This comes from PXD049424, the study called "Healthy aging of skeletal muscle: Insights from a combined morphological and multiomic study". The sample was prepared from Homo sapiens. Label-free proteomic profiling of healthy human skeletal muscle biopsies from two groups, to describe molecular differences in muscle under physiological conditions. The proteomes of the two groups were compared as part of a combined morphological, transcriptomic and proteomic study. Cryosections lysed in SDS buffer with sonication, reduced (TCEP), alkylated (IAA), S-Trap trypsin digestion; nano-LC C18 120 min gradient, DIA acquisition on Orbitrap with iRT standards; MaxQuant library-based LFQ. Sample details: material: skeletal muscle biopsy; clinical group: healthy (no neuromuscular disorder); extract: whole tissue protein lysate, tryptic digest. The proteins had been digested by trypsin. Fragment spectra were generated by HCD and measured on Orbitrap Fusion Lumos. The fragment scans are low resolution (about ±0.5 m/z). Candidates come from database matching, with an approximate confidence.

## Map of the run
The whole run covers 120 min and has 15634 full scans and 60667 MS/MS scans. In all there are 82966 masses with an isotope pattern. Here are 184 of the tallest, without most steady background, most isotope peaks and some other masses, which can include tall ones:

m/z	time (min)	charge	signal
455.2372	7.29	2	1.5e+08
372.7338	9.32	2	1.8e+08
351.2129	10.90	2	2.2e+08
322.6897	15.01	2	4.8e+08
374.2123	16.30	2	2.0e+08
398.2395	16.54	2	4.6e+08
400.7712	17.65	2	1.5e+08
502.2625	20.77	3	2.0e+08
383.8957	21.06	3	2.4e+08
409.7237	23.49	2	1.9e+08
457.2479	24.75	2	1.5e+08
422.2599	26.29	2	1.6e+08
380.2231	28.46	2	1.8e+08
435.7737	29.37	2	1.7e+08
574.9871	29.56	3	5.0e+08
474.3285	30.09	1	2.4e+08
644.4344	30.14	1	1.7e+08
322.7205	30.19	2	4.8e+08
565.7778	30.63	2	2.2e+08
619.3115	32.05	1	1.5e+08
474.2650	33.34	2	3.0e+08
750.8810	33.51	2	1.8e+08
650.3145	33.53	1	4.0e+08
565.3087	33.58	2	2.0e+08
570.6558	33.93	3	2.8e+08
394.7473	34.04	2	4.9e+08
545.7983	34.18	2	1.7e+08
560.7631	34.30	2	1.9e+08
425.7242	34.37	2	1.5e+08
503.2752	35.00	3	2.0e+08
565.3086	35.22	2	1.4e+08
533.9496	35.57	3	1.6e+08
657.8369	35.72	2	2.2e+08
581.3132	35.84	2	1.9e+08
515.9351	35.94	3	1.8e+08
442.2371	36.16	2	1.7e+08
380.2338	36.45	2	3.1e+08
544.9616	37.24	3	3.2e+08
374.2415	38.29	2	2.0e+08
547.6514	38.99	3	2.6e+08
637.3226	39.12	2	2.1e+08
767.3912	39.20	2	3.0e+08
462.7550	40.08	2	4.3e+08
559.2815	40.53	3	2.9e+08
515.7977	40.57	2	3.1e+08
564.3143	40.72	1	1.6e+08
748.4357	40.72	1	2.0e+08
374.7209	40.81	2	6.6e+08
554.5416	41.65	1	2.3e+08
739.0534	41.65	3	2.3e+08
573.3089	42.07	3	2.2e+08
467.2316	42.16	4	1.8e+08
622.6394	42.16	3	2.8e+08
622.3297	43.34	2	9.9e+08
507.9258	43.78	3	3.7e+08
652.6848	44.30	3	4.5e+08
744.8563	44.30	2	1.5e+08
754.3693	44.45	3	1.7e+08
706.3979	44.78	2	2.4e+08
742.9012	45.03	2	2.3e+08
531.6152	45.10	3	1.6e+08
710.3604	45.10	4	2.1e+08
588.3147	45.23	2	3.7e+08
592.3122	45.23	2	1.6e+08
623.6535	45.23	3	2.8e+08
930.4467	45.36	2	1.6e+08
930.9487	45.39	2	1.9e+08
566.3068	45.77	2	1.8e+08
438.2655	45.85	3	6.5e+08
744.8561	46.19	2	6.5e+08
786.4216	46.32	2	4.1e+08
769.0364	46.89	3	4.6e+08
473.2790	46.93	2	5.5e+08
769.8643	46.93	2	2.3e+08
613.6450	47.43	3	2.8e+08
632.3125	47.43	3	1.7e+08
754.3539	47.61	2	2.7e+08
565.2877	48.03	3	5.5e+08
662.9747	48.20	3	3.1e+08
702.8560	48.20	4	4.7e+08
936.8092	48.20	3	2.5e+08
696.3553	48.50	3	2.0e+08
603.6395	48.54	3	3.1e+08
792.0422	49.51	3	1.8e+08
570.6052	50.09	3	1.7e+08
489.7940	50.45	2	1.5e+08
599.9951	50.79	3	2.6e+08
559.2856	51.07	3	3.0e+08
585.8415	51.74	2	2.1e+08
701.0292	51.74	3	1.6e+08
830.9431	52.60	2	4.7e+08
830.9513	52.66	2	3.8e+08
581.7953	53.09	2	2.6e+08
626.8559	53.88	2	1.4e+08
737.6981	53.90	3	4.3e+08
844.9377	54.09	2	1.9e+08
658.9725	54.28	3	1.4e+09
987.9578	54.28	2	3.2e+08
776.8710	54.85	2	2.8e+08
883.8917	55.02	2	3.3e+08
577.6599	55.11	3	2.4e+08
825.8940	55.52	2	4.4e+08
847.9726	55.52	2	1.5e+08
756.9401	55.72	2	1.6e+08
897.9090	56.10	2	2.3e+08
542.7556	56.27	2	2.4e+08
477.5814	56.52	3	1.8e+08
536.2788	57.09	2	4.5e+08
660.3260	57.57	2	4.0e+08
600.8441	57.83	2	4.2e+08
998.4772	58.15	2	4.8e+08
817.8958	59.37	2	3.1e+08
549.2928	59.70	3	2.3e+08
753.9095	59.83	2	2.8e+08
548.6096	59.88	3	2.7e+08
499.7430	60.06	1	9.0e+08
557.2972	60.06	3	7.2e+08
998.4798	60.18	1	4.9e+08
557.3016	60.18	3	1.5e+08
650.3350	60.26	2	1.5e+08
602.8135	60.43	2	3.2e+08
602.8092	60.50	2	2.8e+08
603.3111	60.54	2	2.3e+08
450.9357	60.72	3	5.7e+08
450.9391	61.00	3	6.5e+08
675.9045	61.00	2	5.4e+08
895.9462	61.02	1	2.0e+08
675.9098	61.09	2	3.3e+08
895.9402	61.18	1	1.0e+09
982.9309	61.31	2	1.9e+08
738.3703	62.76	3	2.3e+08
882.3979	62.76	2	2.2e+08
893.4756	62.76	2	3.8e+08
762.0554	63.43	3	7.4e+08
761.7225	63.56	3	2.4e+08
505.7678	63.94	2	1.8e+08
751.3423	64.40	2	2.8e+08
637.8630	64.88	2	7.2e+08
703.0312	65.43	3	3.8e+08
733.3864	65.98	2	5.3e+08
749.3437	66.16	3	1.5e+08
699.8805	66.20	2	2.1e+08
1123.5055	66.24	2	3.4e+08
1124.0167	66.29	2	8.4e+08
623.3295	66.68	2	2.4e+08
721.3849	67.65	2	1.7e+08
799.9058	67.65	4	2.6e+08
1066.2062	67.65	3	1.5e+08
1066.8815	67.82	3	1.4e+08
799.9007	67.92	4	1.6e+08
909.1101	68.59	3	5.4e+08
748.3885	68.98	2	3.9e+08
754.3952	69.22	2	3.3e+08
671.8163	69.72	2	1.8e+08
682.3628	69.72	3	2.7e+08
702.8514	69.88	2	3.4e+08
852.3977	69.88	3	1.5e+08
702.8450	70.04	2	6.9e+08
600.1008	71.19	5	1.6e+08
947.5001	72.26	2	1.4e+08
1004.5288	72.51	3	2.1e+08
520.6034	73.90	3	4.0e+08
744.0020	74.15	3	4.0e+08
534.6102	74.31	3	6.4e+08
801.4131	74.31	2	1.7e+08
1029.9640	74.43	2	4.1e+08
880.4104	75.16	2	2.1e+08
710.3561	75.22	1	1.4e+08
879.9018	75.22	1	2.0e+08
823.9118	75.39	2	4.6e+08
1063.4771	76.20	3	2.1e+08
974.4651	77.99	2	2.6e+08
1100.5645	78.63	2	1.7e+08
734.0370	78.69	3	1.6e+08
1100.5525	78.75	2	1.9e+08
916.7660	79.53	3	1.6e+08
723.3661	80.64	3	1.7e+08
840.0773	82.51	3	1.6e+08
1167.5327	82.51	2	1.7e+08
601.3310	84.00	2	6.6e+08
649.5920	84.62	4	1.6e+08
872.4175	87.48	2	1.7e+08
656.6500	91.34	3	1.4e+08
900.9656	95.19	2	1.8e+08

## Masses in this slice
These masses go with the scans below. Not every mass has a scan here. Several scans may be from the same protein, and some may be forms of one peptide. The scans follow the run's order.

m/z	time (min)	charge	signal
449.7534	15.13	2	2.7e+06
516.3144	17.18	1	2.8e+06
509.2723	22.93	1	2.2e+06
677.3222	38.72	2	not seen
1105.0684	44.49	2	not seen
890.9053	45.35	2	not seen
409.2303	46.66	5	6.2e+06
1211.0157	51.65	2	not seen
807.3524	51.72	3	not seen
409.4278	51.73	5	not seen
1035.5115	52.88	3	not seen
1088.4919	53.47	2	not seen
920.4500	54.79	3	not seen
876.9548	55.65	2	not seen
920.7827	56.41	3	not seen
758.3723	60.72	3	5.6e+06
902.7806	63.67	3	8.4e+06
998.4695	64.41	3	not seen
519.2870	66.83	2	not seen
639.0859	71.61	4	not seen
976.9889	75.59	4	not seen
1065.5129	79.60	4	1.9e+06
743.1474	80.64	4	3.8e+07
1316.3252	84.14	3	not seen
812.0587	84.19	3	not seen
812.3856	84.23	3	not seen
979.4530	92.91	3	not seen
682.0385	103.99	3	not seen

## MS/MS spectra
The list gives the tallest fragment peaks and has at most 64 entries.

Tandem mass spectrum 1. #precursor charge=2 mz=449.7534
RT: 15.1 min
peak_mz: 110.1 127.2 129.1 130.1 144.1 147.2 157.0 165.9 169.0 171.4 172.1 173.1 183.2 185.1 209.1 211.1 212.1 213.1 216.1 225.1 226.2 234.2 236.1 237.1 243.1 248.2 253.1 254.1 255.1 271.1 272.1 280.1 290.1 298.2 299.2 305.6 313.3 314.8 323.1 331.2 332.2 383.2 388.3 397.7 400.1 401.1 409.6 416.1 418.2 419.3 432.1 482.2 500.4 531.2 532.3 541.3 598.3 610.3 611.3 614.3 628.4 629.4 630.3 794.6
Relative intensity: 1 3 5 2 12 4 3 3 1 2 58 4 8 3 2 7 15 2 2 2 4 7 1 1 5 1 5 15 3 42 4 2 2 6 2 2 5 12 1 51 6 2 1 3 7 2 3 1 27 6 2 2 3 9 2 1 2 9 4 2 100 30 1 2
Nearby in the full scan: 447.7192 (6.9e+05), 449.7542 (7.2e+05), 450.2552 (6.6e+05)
Match: NGVPLSPSK 99%
Source protein: Myomesin-1 (MYOM1, P52179)
Annotated peaks:
mz,ion
129.1,y1-18
144.1,a2
147.2,y1
172.1,b2
234.2,y2
243.1,a3
253.1,b3-18
254.1,b3-17
271.1,b3
314.8,y6(2+)
331.2,y3
400.1,y4-18
401.1,y4-18+i
418.2,y4
419.3,y4+i
531.2,y5
532.3,y5+i
610.3,y6-18
628.4,y6
629.4,y6+i

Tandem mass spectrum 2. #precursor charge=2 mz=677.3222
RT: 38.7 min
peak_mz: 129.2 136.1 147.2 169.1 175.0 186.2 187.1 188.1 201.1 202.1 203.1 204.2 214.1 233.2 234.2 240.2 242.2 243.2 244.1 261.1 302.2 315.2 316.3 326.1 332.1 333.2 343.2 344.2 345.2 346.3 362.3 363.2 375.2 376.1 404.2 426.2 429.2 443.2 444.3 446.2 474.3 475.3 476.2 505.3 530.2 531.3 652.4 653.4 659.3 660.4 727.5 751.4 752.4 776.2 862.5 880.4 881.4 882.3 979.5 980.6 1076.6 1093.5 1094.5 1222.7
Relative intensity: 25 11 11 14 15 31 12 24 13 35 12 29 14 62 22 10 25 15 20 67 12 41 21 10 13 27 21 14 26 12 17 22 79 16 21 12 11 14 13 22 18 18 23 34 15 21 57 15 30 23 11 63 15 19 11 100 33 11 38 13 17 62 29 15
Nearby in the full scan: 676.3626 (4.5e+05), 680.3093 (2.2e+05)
Match: MENVEVFTAEGK 99%
Source protein: Histone-lysine N-methyltransferase SMYD1 (SMYD1, Q8NB12)
Annotated peaks:
mz,ion
129.2,y1-18
147.2,y1
186.2,y2-18
204.2,y2
233.2,a2
261.1,b2
315.2,y3-18
333.2,y3
375.2,b3
376.1,b3+i
404.2,y4
446.2,a4
474.3,b4
505.3,y5
652.4,y6
653.4,y6+i
751.4,y7
752.4,y7+i
862.5,y8-18
880.4,y8
881.4,y8+i
979.5,y9
980.6,y9+i
1093.5,y10
1094.5,y10+i
1222.7,y11

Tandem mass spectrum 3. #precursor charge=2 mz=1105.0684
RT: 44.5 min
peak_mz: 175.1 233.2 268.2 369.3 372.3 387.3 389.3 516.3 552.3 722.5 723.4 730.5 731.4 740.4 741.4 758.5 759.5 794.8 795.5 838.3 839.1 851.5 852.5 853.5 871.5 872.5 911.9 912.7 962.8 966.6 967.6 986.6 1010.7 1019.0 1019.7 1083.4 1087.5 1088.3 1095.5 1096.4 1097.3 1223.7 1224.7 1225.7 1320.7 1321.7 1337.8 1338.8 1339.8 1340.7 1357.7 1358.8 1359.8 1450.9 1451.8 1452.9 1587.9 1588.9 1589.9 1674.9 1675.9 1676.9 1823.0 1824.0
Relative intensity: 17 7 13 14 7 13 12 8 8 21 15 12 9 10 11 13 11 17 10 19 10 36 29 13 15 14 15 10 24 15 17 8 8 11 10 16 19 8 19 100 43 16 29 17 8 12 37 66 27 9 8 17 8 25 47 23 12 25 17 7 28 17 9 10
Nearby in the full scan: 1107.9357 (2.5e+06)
Match: ATLTFSHLN[Deamidated]KEDEGLYTIR 85% or something else 15%
Source protein: Myomesin-1 (MYOM1, P52179)
Annotated peaks:
mz,ion
175.1,y1
268.2,b3-18
369.3,b4-18
372.3,y3-17
387.3,b4
389.3,y3
516.3,b5-18
552.3,y4
722.5,y6
730.5,a7
740.4,b7-18
758.5,b7
851.5,y7
871.5,b8
962.8,y16(2+)
966.6,y8
986.6,b9
1095.5,y9
1096.4,prec-18(2+)
1223.7,y10
1320.7,y11-18
1321.7,y11-17
1338.8,y11
1339.8,y11+i
1358.8,b12
1359.8,b12+i
1451.8,y12
1452.9,y12+i
1588.9,y13
1589.9,y13+i
1675.9,y14
1676.9,y14+i
1823.0,y15
1824.0,y15+i

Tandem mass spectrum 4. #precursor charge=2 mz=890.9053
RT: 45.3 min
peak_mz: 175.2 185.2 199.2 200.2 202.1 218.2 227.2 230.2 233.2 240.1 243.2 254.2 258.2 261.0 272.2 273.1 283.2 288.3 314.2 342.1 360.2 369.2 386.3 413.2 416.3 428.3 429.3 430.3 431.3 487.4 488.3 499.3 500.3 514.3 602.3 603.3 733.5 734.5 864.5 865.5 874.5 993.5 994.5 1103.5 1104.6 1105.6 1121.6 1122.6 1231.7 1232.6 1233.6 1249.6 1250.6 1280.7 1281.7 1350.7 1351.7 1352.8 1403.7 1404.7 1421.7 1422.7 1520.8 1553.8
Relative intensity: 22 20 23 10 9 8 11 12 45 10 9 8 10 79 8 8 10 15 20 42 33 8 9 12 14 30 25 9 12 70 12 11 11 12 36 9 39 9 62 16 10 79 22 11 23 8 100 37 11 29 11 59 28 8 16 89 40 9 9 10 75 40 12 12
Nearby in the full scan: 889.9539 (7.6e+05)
Match: EMVATQQEMMDAQLR 99%
Source protein: NADH dehydrogenase [ubiquinone] 1 beta subcomplex subunit 7 (NDUFB7, P17568)
Annotated peaks:
mz,ion
175.2,y1
233.2,a2
243.2,b2-18
261.0,b2
288.3,y2
342.1,b3-18
360.2,b3
413.2,b4-18
416.3,y3
431.3,b4
487.4,y4
488.3,y4+i
514.3,b5-18
602.3,y5
603.3,y5+i
733.5,y6
734.5,y6+i
864.5,y7
865.5,y7+i
993.5,y8
994.5,y8+i
1103.5,y9-18
1104.6,y9-17
1105.6,y9-17+i
1121.6,y9
1122.6,y9+i
1231.7,y10-18
1232.6,y10-17
1233.6,y10-17+i
1249.6,y10
1250.6,y10+i
1350.7,y11
1351.7,y11+i
1403.7,y12-18
1404.7,y12-17
1421.7,y12
1422.7,y12+i
1520.8,y13

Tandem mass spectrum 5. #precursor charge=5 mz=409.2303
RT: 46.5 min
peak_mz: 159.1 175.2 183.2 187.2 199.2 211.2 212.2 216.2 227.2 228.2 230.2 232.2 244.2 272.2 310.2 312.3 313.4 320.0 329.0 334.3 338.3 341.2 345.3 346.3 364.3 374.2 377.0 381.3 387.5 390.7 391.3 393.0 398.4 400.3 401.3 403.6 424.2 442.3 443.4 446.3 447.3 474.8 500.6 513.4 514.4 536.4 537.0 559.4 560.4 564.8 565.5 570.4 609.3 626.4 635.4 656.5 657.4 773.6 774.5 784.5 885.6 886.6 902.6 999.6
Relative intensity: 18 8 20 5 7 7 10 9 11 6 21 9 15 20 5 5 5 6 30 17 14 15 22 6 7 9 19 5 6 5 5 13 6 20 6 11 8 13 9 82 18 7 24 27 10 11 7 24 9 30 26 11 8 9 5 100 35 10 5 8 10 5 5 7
Match: LNEDHLLHAPEFIIKPR 99%
Source protein: Myomesin-1 (MYOM1, P52179)
Annotated peaks:
mz,ion
175.2,y1
211.2,b2-17
272.2,y2
387.5,y6(2+)
400.3,y3
401.3,y3+i
403.6,y10(3+)
424.2,b11(3+)
500.6,y8(2+)
513.4,y4
514.4,y4+i
609.3,b5
626.4,y5
635.4,b11(2+)
773.6,y6
774.5,y6+i
885.6,y7-17
886.6,y7-17+i
902.6,y7
999.6,y8

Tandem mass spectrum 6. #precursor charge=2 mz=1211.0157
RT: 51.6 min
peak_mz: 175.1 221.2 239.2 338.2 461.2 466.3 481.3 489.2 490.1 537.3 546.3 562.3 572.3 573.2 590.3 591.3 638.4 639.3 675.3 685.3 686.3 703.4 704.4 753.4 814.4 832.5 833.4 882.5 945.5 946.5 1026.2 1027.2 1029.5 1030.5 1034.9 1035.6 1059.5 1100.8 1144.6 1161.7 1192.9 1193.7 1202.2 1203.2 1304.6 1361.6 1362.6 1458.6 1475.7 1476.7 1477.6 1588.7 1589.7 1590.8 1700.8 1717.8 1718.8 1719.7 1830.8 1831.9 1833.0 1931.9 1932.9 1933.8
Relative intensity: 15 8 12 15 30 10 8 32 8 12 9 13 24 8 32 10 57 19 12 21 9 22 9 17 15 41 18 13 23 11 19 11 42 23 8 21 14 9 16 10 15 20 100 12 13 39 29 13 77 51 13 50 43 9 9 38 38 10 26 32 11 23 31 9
Match: YGMHTLEINGC[Carbamidomethyl]DFEDTAQYR isolated at M+1 85% or YGMHTLEIN[Deamidated]GC[Carbamidomethyl]DFEDTAQYR 15%
The 1 Da shift has two readings: isotope or deamidation.
Source protein: Myomesin-1 (MYOM1, P52179)
Annotated peaks (best match):
mz,ion
175.1,y1
221.2,b2
338.2,y2
461.2,a4
466.3,y3
489.2,b4
490.1,b4+i
537.3,y4
562.3,a5
572.3,b5-18
573.2,b5-18+i
590.3,b5
591.3,b5+i
638.4,y5
639.3,y5+i
675.3,a6
685.3,b6-18
686.3,b6-18+i
703.4,b6
704.4,b6+i
753.4,y6
814.4,b7-18
832.5,b7
833.4,b7+i
882.5,y7
945.5,b8
946.5,b8+i
1026.2,y17-18(2+)
1029.5,y8
1030.5,y8+i
1059.5,b9
1100.8,y18(2+)
1144.6,y9
1304.6,y10
1361.6,y11
1362.6,y11+i
1458.6,y12-17
1475.7,y12
1476.7,y12+i
1588.7,y13
1589.7,y13+i
1700.8,y14-17
1717.8,y14
1718.8,y14+i
1830.8,y15
1831.9,y15+i
1931.9,y16
1932.9,y16+i

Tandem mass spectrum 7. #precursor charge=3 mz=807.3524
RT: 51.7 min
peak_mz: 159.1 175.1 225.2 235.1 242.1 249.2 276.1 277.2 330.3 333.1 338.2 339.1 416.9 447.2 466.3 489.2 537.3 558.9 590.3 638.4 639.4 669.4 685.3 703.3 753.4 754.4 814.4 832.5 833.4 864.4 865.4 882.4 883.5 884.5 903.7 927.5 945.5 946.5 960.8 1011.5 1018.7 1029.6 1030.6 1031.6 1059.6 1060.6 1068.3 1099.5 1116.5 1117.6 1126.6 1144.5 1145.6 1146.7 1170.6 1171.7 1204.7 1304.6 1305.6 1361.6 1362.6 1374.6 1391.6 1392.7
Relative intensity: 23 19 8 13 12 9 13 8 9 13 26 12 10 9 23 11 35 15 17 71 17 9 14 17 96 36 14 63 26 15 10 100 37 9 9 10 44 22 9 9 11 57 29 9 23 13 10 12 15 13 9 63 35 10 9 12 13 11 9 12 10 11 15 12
Match: YGMHTLEINGC[Carbamidomethyl]DFEDTAQYR 99%
Source protein: Myomesin-1 (MYOM1, P52179)
Annotated peaks:
mz,ion
175.1,y1
338.2,y2
416.9,b7(2+)
466.3,y3
489.2,b4
537.3,y4
558.9,b10(2+)
590.3,b5
638.4,y5
639.4,y5+i
685.3,b6-18
703.3,b6
753.4,y6
754.4,y6+i
814.4,b7-18
832.5,b7
833.4,b7+i
864.4,y7-18
882.4,y7
883.5,y7+i
927.5,b8-18
945.5,b8
946.5,b8+i
1011.5,y8-18
1029.6,y8
1030.6,y8+i
1059.6,b9
1060.6,b9+i
1116.5,b10
1117.6,b10+i
1144.5,y9
1145.6,y9+i
1304.6,y10
1305.6,y10+i
1361.6,y11
1362.6,y11+i
1374.6,b12-17
1391.6,b12
1392.7,b12+i

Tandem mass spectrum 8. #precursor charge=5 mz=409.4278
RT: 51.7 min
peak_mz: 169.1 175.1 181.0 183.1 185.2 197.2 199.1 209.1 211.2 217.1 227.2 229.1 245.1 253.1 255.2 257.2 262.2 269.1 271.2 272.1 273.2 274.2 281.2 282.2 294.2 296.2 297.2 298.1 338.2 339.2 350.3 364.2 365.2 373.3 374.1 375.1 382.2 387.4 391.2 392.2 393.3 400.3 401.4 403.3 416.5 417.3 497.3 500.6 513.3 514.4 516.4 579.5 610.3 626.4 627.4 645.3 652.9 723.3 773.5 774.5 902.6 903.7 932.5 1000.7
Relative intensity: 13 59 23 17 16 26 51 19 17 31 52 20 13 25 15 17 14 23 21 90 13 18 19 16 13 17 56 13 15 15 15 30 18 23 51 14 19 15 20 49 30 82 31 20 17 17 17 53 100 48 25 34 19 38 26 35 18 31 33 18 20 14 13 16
Compared with scan 5, the neutral mass is about 0.99 Da heavier. Recurring here: scan 5's y2, y3, y4, y5, y6, y6(2+), y7 and y8(2+).
Match: LN[Deamidated]EDHLLHAPEFIIKPR 90%
Source protein: Myomesin-1 (MYOM1, P52179)
Annotated peaks:
mz,ion
175.1,y1
229.1,b2
255.2,y2-17
257.2,y4(2+)
272.1,y2
382.2,y3-18
387.4,y6(2+)
400.3,y3
401.4,y3+i
500.6,y8(2+)
513.3,y4
610.3,b5
626.4,y5
723.3,b6
773.5,y6
774.5,y6+i
902.6,y7
903.7,y7+i

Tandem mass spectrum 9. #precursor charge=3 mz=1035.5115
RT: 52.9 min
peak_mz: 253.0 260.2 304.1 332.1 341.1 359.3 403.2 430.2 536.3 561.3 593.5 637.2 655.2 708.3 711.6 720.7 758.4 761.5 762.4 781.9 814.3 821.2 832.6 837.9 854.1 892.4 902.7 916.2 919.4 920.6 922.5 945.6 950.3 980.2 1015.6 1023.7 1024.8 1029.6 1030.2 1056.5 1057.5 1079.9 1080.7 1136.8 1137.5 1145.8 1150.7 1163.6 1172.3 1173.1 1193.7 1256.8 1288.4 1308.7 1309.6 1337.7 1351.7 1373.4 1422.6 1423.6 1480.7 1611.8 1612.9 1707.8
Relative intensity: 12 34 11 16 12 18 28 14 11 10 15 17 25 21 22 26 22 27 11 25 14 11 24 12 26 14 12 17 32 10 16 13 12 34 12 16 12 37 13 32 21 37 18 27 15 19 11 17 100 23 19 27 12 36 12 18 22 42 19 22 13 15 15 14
Match: FRDEELEHHDIGLDHDAELAPAYAVLK isolated at M+1 99%
Source protein: NADPH-dependent 3-demethoxyubiquinone 3-hydroxylase, mitochondrial (COQ7, Q99807)
Annotated peaks:
mz,ion
260.2,y2
304.1,b2
359.3,y3
430.2,y4
593.5,y5
711.6,b11(2+)
720.7,b18(3+)
758.4,b19(3+)
761.5,y7
781.9,b20(3+)
814.3,b21(3+)
832.6,y8
837.9,b22(3+)
854.1,b14(2+)
892.4,b23(3+)
919.4,b7
920.6,b7+i
922.5,b15(2+)
945.6,y9
980.2,b16(2+)
1015.6,b17(2+) or y19-18(2+)
1029.6,prec-18(3+)
1056.5,b8
1057.5,b8+i
1079.9,b18(2+)
1136.8,b19(2+)
1145.8,y11
1172.3,b20(2+)
1193.7,b9
1308.7,b10
1309.6,b10+i
1337.7,b23(2+)
1373.4,b24(2+)
1422.6,b25(2+)

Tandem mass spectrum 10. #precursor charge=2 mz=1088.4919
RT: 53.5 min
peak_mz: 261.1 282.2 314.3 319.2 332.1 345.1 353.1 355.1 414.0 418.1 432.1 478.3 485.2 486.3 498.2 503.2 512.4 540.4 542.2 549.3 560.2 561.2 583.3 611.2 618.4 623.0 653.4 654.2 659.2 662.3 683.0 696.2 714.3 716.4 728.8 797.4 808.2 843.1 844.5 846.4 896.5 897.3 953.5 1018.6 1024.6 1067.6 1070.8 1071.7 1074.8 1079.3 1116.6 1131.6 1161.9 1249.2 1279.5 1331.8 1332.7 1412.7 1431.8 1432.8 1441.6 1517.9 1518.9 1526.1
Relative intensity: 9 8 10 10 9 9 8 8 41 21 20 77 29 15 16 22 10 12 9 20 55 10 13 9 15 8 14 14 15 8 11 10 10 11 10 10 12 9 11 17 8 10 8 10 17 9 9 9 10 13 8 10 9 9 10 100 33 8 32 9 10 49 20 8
Match: C[Carbamidomethyl]SN[Ammonia-loss]SAGVGEPSEATEVTVVGDK 70% or something else 30%
Source protein: Myomesin-1 (MYOM1, P52179), if the peptide is right
Annotated peaks:
mz,ion
319.2,y3
345.1,b3
414.0,b4-18
418.1,y4
432.1,b4
485.2,b5-18
503.2,b5
542.2,b6-18
560.2,b6
561.2,b6+i
618.4,y6
659.2,b7
716.4,b8
846.4,y8
1018.6,y10
1331.8,y13
1332.7,y13+i
1441.6,b15-18
1517.9,y15
1518.9,y15+i

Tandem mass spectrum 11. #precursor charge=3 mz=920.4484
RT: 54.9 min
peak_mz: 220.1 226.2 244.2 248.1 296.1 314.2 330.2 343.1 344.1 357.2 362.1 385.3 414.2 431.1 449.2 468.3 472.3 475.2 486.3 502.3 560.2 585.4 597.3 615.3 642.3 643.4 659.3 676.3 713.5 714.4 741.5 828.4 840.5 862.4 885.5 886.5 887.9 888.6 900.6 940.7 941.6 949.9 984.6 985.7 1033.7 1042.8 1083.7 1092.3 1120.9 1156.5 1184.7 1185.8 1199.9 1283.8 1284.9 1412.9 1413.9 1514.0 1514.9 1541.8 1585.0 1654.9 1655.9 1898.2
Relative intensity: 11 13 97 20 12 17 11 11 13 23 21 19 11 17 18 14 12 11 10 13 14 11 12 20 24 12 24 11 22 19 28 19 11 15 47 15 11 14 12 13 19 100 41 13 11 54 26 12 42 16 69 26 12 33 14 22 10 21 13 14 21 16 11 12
Match: C[Carbamidomethyl]SNSAGVGEPSEATEVTVVGDKLDIPK 99%
Source protein: Myomesin-1 (MYOM1, P52179)
Annotated peaks:
mz,ion
220.1,a2
226.2,y2-18
244.2,y2
248.1,b2
344.1,b3-18
357.2,y3
362.1,b3
431.1,b4-18
449.2,b4
472.3,y4
502.3,b5-18
560.2,b6-17
585.4,y5
642.3,y12(2+)
659.3,b7-17
676.3,b7
713.5,y6
828.4,y7
862.4,b9
885.5,y8
886.5,y8+i
888.6,b18(2+)
940.7,y18-18(2+)
949.9,y18(2+)
984.6,y9
985.7,y9+i
1033.7,y20-18(2+)
1042.8,y20(2+)
1083.7,y10
1092.3,y21(2+)
1120.9,y22(2+)
1156.5,y23(2+)
1184.7,y11
1185.8,y11+i
1199.9,y24(2+)
1283.8,y12
1284.9,y12+i
1412.9,y13
1413.9,y13+i
1514.0,y14
1514.9,y14+i
1585.0,y15
1898.2,y18

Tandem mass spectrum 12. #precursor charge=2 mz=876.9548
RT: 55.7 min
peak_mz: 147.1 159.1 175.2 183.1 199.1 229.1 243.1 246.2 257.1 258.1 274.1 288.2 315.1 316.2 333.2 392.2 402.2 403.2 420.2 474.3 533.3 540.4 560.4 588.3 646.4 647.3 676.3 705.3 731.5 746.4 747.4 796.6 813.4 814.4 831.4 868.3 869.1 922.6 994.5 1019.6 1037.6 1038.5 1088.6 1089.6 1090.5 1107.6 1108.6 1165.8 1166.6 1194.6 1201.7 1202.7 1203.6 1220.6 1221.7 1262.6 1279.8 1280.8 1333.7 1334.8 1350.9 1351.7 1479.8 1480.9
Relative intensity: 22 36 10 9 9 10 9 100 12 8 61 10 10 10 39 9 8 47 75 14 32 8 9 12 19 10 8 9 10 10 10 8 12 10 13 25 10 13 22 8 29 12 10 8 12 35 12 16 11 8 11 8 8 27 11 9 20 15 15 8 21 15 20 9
Match: C[Carbamidomethyl]LEANKDYIIISWK 99%
Source protein: Myomesin-1 (MYOM1, P52179)
Annotated peaks:
mz,ion
147.1,y1
159.1,imm W
246.2,a2
274.1,b2
333.2,y2
402.2,y3-18
403.2,b3
420.2,y3
474.3,b4
533.3,y4
588.3,b5
646.4,y5
647.3,y5+i
731.5,y12-18(2+)
813.4,b7-18
831.4,b7
868.3,prec-18(2+)
922.6,y7
994.5,b8
1019.6,y8-18
1037.6,y8
1038.5,y8+i
1090.5,b9-17
1107.6,b9
1108.6,b9+i
1165.8,y9
1166.6,y9+i
1220.6,b10
1221.7,b10+i
1279.8,y10
1280.8,y10+i
1333.7,b11
1334.8,b11+i
1350.9,y11
1351.7,y11+i
1479.8,y12
1480.9,y12+i

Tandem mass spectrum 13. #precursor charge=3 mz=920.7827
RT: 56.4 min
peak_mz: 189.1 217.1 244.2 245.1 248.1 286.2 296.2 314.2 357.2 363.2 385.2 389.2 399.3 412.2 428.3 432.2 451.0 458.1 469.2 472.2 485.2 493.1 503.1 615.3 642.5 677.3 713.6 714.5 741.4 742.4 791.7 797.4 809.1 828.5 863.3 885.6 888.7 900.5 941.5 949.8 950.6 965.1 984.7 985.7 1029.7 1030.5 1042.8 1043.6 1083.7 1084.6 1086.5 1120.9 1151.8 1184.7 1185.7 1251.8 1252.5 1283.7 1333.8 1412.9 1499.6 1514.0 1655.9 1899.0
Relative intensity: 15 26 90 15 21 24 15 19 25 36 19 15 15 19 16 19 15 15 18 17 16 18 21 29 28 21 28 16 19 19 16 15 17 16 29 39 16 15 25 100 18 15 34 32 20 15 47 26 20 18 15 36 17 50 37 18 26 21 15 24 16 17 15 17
Against scan 11, this peptide measures about 1.00 Da heavier. The peaks in common include scan 11's y11, y12, y12(2+), y13, y14, y18(2+), y20(2+) and y22(2+).
Match: C[Carbamidomethyl]SN[Deamidated]SAGVGEPSEATEVTVVGDKLDIPK 98%
Source protein: Myomesin-1 (MYOM1, P52179)
Annotated peaks:
mz,ion
244.2,y2
248.1,b2
357.2,y3
363.2,b3
432.2,b4-18
472.2,y4
493.1,y9(2+)
503.1,b5-18
615.3,b13-18(2+)
642.5,y12(2+)
677.3,b7
713.6,y6
714.5,y6+i
828.5,y7
863.3,b9
885.6,y8
949.8,y18(2+)
984.7,y9
1042.8,y20(2+)
1083.7,y10
1120.9,y22(2+)
1184.7,y11
1185.7,y11+i
1283.7,y12
1412.9,y13
1514.0,y14

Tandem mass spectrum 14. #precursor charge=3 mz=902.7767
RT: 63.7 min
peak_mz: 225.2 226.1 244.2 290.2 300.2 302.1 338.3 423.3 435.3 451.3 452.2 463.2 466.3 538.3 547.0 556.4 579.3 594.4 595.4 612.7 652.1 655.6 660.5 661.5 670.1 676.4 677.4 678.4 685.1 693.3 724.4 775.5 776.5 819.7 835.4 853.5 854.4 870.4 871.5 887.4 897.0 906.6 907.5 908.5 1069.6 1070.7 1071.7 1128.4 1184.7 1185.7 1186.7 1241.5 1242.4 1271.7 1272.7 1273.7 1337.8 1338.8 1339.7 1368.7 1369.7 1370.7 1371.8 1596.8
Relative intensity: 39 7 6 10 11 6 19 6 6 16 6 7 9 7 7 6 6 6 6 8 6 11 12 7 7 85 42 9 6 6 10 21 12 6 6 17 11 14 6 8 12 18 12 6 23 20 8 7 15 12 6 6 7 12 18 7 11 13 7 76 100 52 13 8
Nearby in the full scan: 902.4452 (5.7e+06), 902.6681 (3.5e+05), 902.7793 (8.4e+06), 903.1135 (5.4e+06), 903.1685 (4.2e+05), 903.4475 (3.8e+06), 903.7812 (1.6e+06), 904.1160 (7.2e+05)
Match: HSLLSGEEKEN[Deamidated]LPSDYMVPIFSGR 75% or something else 25%
Source protein: Myomesin-1 (MYOM1, P52179), if the peptide is right
Annotated peaks:
mz,ion
225.2,b2
290.2,y5(2+)
302.1,y3-17
338.3,b3
423.3,a4
451.3,b4
452.2,b4+i
466.3,y4
538.3,b5
579.3,y5
670.1,b12(2+)
676.4,y6
677.4,y6+i
685.1,y12(2+)
724.4,b7
775.5,y7
776.5,y7+i
835.4,b8-18
853.5,b8
854.4,b8+i
897.0,prec-18(3+)
906.6,y8
907.5,y8+i
1069.6,y9
1070.7,y9+i
1184.7,y10
1185.7,y10+i
1271.7,y11
1338.8,b12
1339.7,b12+i
1368.7,y12
1596.8,y14

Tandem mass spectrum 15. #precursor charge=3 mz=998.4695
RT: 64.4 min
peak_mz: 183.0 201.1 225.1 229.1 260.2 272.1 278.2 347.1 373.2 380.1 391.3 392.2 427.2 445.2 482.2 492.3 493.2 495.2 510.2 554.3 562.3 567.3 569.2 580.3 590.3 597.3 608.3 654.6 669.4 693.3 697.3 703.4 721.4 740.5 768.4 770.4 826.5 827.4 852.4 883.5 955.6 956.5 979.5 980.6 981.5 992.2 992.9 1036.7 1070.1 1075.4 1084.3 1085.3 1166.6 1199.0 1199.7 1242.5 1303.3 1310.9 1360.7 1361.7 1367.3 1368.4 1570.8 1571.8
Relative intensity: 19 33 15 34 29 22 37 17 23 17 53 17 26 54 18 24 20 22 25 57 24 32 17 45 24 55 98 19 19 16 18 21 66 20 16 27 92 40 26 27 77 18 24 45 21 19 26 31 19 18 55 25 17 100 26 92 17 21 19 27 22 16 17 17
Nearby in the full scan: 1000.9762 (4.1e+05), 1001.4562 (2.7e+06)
Match: not identified

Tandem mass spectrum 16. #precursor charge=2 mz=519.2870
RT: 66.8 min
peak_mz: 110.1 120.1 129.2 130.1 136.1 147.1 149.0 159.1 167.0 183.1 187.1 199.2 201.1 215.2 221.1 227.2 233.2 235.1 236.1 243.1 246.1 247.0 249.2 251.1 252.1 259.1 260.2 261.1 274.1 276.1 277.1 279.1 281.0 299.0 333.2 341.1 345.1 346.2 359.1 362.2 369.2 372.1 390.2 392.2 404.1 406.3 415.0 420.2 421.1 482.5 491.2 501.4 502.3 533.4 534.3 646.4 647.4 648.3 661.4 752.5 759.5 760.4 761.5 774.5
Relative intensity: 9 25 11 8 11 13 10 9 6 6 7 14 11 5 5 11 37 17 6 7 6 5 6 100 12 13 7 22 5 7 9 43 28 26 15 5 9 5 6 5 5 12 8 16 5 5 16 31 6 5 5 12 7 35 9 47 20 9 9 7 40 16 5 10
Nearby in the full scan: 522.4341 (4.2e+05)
Against scan 12, this peptide measures about 715.34 Da lighter. Recurring here: scan 12's y1, y2, y3, y4 and y5. Moved by the same mass: scan 12's b8 to 279.1 (b2 here), b9 to 392.2 (b3 here).
Match: DYIIISWK 99%
Source protein: Myomesin-1 (MYOM1, P52179)
Annotated peaks:
mz,ion
129.2,y1-18
136.1,imm Y
147.1,y1
159.1,imm W
251.1,a2
261.1,b2-18
279.1,b2
333.2,y2
392.2,b3
420.2,y3
421.1,y3+i
533.4,y4
534.3,y4+i
646.4,y5
647.4,y5+i
759.5,y6
760.4,y6+i

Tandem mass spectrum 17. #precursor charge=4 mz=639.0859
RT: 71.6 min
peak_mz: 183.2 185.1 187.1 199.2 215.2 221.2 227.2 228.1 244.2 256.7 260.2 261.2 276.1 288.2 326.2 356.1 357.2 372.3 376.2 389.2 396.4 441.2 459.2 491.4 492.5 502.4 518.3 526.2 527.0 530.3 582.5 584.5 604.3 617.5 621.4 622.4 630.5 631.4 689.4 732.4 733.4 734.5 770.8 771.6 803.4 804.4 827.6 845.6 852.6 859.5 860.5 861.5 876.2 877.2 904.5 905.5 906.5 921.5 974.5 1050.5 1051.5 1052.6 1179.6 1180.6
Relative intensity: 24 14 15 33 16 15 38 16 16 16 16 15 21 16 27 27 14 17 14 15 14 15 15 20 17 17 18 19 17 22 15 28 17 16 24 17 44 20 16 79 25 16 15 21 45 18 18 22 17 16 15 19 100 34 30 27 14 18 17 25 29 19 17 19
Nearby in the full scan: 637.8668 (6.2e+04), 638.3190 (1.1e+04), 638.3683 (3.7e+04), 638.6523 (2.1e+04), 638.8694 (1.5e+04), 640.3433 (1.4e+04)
Match: RSQSASDAPLSQHTLETLLEEIK 99%
Source protein: a variant or close relative of Coronin-6 (CORO6, Q6QEF8)
Annotated peaks:
mz,ion
227.2,b2-17
244.2,b2
260.2,y2
389.2,y3
441.2,b4-18
459.2,b4
518.3,y4
530.3,b5
617.5,b6
631.4,y5
732.4,b7
733.4,b7+i
770.8,y13(2+) or y21(3+)
803.4,b8
804.4,b8+i
827.6,y14(2+) or y7-18
845.6,y7
876.2,y15(2+)
974.5,y8

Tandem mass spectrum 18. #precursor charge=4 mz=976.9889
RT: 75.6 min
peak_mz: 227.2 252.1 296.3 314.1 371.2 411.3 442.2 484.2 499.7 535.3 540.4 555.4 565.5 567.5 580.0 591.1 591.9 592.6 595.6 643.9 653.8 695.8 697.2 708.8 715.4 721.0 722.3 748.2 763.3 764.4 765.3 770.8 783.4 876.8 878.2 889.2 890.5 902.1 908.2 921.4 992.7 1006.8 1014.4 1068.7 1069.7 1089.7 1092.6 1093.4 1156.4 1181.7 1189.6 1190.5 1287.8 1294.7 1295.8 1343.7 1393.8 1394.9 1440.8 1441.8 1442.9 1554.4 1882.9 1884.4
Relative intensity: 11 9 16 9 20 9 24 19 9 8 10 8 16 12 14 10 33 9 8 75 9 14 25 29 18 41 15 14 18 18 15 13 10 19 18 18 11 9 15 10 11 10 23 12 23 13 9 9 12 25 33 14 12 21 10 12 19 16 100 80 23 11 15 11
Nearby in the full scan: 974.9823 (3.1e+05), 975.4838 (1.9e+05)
Match: SRPSAPWTGQ[Deamidated]IIVTEEEPSEGIVPGPPTDLSVTEATR 25% or SR[Deamidated]PSAPWTGQIIVTEEEPSEGIVPGPPTDLSVTEATR 10% or something else 65%
Too few site-determining ions to place the modification firmly.
Source protein: Myomesin-1 (MYOM1, P52179), if the peptide is right
Annotated peaks (best match):
mz,ion
227.2,b2-17
411.3,b4-17
442.2,b8(2+)
535.3,b10(2+)
591.9,b11(2+)
595.6,y11(2+)
643.9,y12(2+)
721.0,y14(2+)
763.3,y7
764.4,b7-18
770.8,y15(2+)
876.8,y8
1069.7,b10
1089.7,b20-18(2+)
1092.6,y10
1189.6,y11
1190.5,y11+i
1343.7,y13
1440.8,y14
1441.8,y14+i
1882.9,b17

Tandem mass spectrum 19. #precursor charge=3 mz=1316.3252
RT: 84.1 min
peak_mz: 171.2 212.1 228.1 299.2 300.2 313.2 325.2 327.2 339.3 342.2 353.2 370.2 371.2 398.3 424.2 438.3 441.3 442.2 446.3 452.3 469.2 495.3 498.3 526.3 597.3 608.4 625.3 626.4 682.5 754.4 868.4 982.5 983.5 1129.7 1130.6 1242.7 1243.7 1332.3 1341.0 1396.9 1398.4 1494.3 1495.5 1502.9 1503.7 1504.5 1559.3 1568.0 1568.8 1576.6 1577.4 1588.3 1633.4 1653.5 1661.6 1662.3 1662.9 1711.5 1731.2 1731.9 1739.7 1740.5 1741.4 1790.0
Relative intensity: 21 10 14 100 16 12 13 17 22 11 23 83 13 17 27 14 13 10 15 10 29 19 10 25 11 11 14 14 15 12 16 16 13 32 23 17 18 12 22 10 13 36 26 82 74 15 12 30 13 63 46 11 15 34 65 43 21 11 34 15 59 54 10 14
Match: GLQAVGVGIFPNLGLVNHDCWPNCTVIFNNGNHEAVK 90%
Source protein: Histone-lysine N-methyltransferase SMYD1 (SMYD1, Q8NB12)
Annotated peaks:
mz,ion
171.2,b2
228.1,y2-18
299.2,b3
313.2,b7(2+)
353.2,b4-17
370.2,b4
371.2,b4+i
398.3,b9(2+)
441.3,a5
446.3,y4
452.3,b5-17
469.2,b5
498.3,a6
526.3,b6
608.4,b7-17
625.3,b7
682.5,b8
754.4,y7
868.4,y8
982.5,y9
983.5,y9+i
1129.7,y10
1130.6,y10+i
1242.7,y11
1332.3,y24-18(2+)
1341.0,y24(2+)
1494.3,y27-18(2+)
1502.9,y27(2+)
1568.0,y28-18(2+)
1576.6,y28(2+)
1588.3,b30-18(2+)
1633.4,y29(2+)
1661.6,y30(2+)
1711.5,y31(2+)
1739.7,y32(2+)

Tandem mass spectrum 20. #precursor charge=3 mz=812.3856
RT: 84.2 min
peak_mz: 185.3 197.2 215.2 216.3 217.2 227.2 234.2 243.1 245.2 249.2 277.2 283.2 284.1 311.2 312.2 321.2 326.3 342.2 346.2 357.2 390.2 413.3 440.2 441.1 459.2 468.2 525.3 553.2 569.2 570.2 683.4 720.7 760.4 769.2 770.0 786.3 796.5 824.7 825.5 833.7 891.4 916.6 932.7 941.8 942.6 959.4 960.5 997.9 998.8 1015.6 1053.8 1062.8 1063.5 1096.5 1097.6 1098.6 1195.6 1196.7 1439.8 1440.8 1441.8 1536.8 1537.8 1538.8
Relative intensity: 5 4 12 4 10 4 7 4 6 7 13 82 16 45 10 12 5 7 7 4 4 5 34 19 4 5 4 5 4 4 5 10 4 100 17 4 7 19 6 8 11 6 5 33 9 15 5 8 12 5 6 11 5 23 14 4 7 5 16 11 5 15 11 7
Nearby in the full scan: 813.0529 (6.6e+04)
Match: unidentified

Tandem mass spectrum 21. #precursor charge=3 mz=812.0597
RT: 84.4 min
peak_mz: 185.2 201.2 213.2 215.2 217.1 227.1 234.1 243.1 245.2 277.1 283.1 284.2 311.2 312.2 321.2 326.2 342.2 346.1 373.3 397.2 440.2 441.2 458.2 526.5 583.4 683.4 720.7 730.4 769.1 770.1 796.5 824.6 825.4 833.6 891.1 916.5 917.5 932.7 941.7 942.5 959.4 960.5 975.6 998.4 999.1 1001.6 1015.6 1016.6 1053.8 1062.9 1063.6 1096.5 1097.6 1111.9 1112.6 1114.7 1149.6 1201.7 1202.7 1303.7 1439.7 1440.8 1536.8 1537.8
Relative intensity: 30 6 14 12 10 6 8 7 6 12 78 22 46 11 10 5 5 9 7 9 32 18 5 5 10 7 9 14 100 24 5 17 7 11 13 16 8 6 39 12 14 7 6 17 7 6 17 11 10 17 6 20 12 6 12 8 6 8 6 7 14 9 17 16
Match: YFEITDEPPFVHYLNTFSSK 99%
Source protein: Coronin-6 (CORO6, Q6QEF8)
Annotated peaks:
mz,ion
217.1,y2-17
234.1,y2
277.1,b4(2+)
283.1,a2
311.2,b2
321.2,y3
342.2,y6(2+)
440.2,b3
683.4,y6
720.7,y12(2+)
769.1,y13(2+)
796.5,y7
824.6,y14-18(2+)
833.6,y14(2+)
891.1,y15(2+)
941.7,y16(2+)
959.4,y8
960.5,y8+i
998.4,y17(2+)
1062.9,y18(2+)
1096.5,y9
1097.6,y9+i
1439.7,y12
1440.8,y12+i
1536.8,y13
1537.8,y13+i

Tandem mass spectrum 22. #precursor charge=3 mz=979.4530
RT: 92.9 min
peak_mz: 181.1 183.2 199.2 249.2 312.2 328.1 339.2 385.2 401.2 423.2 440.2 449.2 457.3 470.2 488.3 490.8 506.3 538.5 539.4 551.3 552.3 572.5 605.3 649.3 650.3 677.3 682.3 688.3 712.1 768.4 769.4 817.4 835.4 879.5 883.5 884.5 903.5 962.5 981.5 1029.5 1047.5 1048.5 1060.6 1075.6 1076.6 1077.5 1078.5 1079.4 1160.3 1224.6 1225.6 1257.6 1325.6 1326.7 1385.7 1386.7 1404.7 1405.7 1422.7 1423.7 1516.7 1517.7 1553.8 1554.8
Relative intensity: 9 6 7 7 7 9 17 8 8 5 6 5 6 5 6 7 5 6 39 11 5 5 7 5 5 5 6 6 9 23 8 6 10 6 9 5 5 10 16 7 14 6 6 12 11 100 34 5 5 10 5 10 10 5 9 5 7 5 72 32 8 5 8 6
Match: no confident match

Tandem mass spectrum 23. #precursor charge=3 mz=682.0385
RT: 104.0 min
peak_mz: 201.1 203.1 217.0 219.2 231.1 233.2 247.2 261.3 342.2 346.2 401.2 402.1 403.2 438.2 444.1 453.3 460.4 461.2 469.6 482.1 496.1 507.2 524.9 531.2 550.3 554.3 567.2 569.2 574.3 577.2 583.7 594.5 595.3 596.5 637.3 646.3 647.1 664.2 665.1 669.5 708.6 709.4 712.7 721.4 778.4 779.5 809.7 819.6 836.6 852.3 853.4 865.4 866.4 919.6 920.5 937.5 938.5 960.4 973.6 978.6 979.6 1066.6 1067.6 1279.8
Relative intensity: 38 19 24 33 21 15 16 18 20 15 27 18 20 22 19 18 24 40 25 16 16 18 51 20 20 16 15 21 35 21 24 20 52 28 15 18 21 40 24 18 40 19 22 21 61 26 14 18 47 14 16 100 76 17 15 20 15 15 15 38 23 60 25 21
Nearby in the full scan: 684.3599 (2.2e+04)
Match: E[Dehydrated]LKELLQTELSGFLDAQK 45% or ELKE[Dehydrated]LLQTELSGFLDAQK 40% or something else 15%
Too few site-determining ions to place the modification firmly.
Source protein: Protein S100-A1 (S100A1, P23297)
Annotated peaks (best match):
mz,ion
231.1,y4(2+)
346.2,y3
461.2,y4
469.6,b8(2+)
524.9,b9-18(2+)
554.3,y10(2+)
574.3,y5
595.3,b5
708.6,b6
709.4,b6+i
721.4,y6
778.4,y7
779.5,y7+i
836.6,b7
865.4,y8
919.6,b8-18
937.5,b8
938.5,b8+i
978.6,y9
979.6,y9+i
1066.6,b9
1067.6,b9+i

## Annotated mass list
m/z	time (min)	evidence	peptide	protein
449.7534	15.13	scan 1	NGVPLSPSK	MYOM1
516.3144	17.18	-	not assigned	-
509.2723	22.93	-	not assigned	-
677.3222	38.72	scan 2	MENVEVFTAEGK	SMYD1
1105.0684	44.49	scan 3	ATLTFSHLN[Deamidated]KEDEGLYTIR	MYOM1
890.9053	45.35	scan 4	EMVATQQEMMDAQLR	NDUFB7
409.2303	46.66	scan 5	LNEDHLLHAPEFIIKPR	MYOM1
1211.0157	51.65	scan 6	YGMHTLEINGC[Carbamidomethyl]DFEDTAQYR isolated at M+1	MYOM1
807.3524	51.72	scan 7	YGMHTLEINGC[Carbamidomethyl]DFEDTAQYR	MYOM1
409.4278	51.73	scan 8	LN[Deamidated]EDHLLHAPEFIIKPR	MYOM1
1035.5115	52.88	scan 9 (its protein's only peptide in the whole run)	FRDEELEHHDIGLDHDAELAPAYAVLK isolated at M+1	COQ7 (rests on one peptide)
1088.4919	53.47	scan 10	C[Carbamidomethyl]SN[Ammonia-loss]SAGVGEPSEATEVTVVGDK (uncertain)	MYOM1, if the peptide is right
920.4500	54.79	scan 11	C[Carbamidomethyl]SNSAGVGEPSEATEVTVVGDKLDIPK	MYOM1
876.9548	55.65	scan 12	C[Carbamidomethyl]LEANKDYIIISWK	MYOM1
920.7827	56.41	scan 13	C[Carbamidomethyl]SN[Deamidated]SAGVGEPSEATEVTVVGDKLDIPK	MYOM1
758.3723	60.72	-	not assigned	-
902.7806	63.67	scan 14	HSLLSGEEKEN[Deamidated]LPSDYMVPIFSGR (uncertain)	MYOM1, if the peptide is right
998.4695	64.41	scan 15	not assigned	-
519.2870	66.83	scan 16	DYIIISWK	MYOM1
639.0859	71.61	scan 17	RSQSASDAPLSQHTLETLLEEIK	a variant or close relative of CORO6
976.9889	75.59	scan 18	SRPSAPWTGQ[Deamidated]IIVTEEEPSEGIVPGPPTDLSVTEATR (only a guess)	MYOM1, if the peptide is right
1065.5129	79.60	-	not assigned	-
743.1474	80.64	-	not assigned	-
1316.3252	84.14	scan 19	GLQAVGVGIFPNLGLVNHDCWPNCTVIFNNGNHEAVK	SMYD1
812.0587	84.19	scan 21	YFEITDEPPFVHYLNTFSSK	CORO6
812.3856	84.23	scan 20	not assigned	-
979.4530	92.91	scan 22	not assigned	-
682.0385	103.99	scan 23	E[Dehydrated]LKELLQTELSGFLDAQK (site uncertain)	S100A1

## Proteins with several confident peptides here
- Scans 1, 3, 5, 6, 7, 8, 11, 12, 13 and 16: 7 peptides of Myomesin-1 (MYOM1, P52179). These scans cover residues 268-284, 332-351, 446-454, 465-483, 518-531 and 714-740 of its 1685 residues. Scans 10, 14 and 18 may belong here too.
- Scans 2 and 19: 2 peptides of Histone-lysine N-methyltransferase SMYD1 (SMYD1, Q8NB12). These scans cover residues 6-17 and 189-225 of its 490 residues.
- Scans 17 and 21: 2 peptides of Coronin-6 (CORO6, Q6QEF8) or of its close relatives.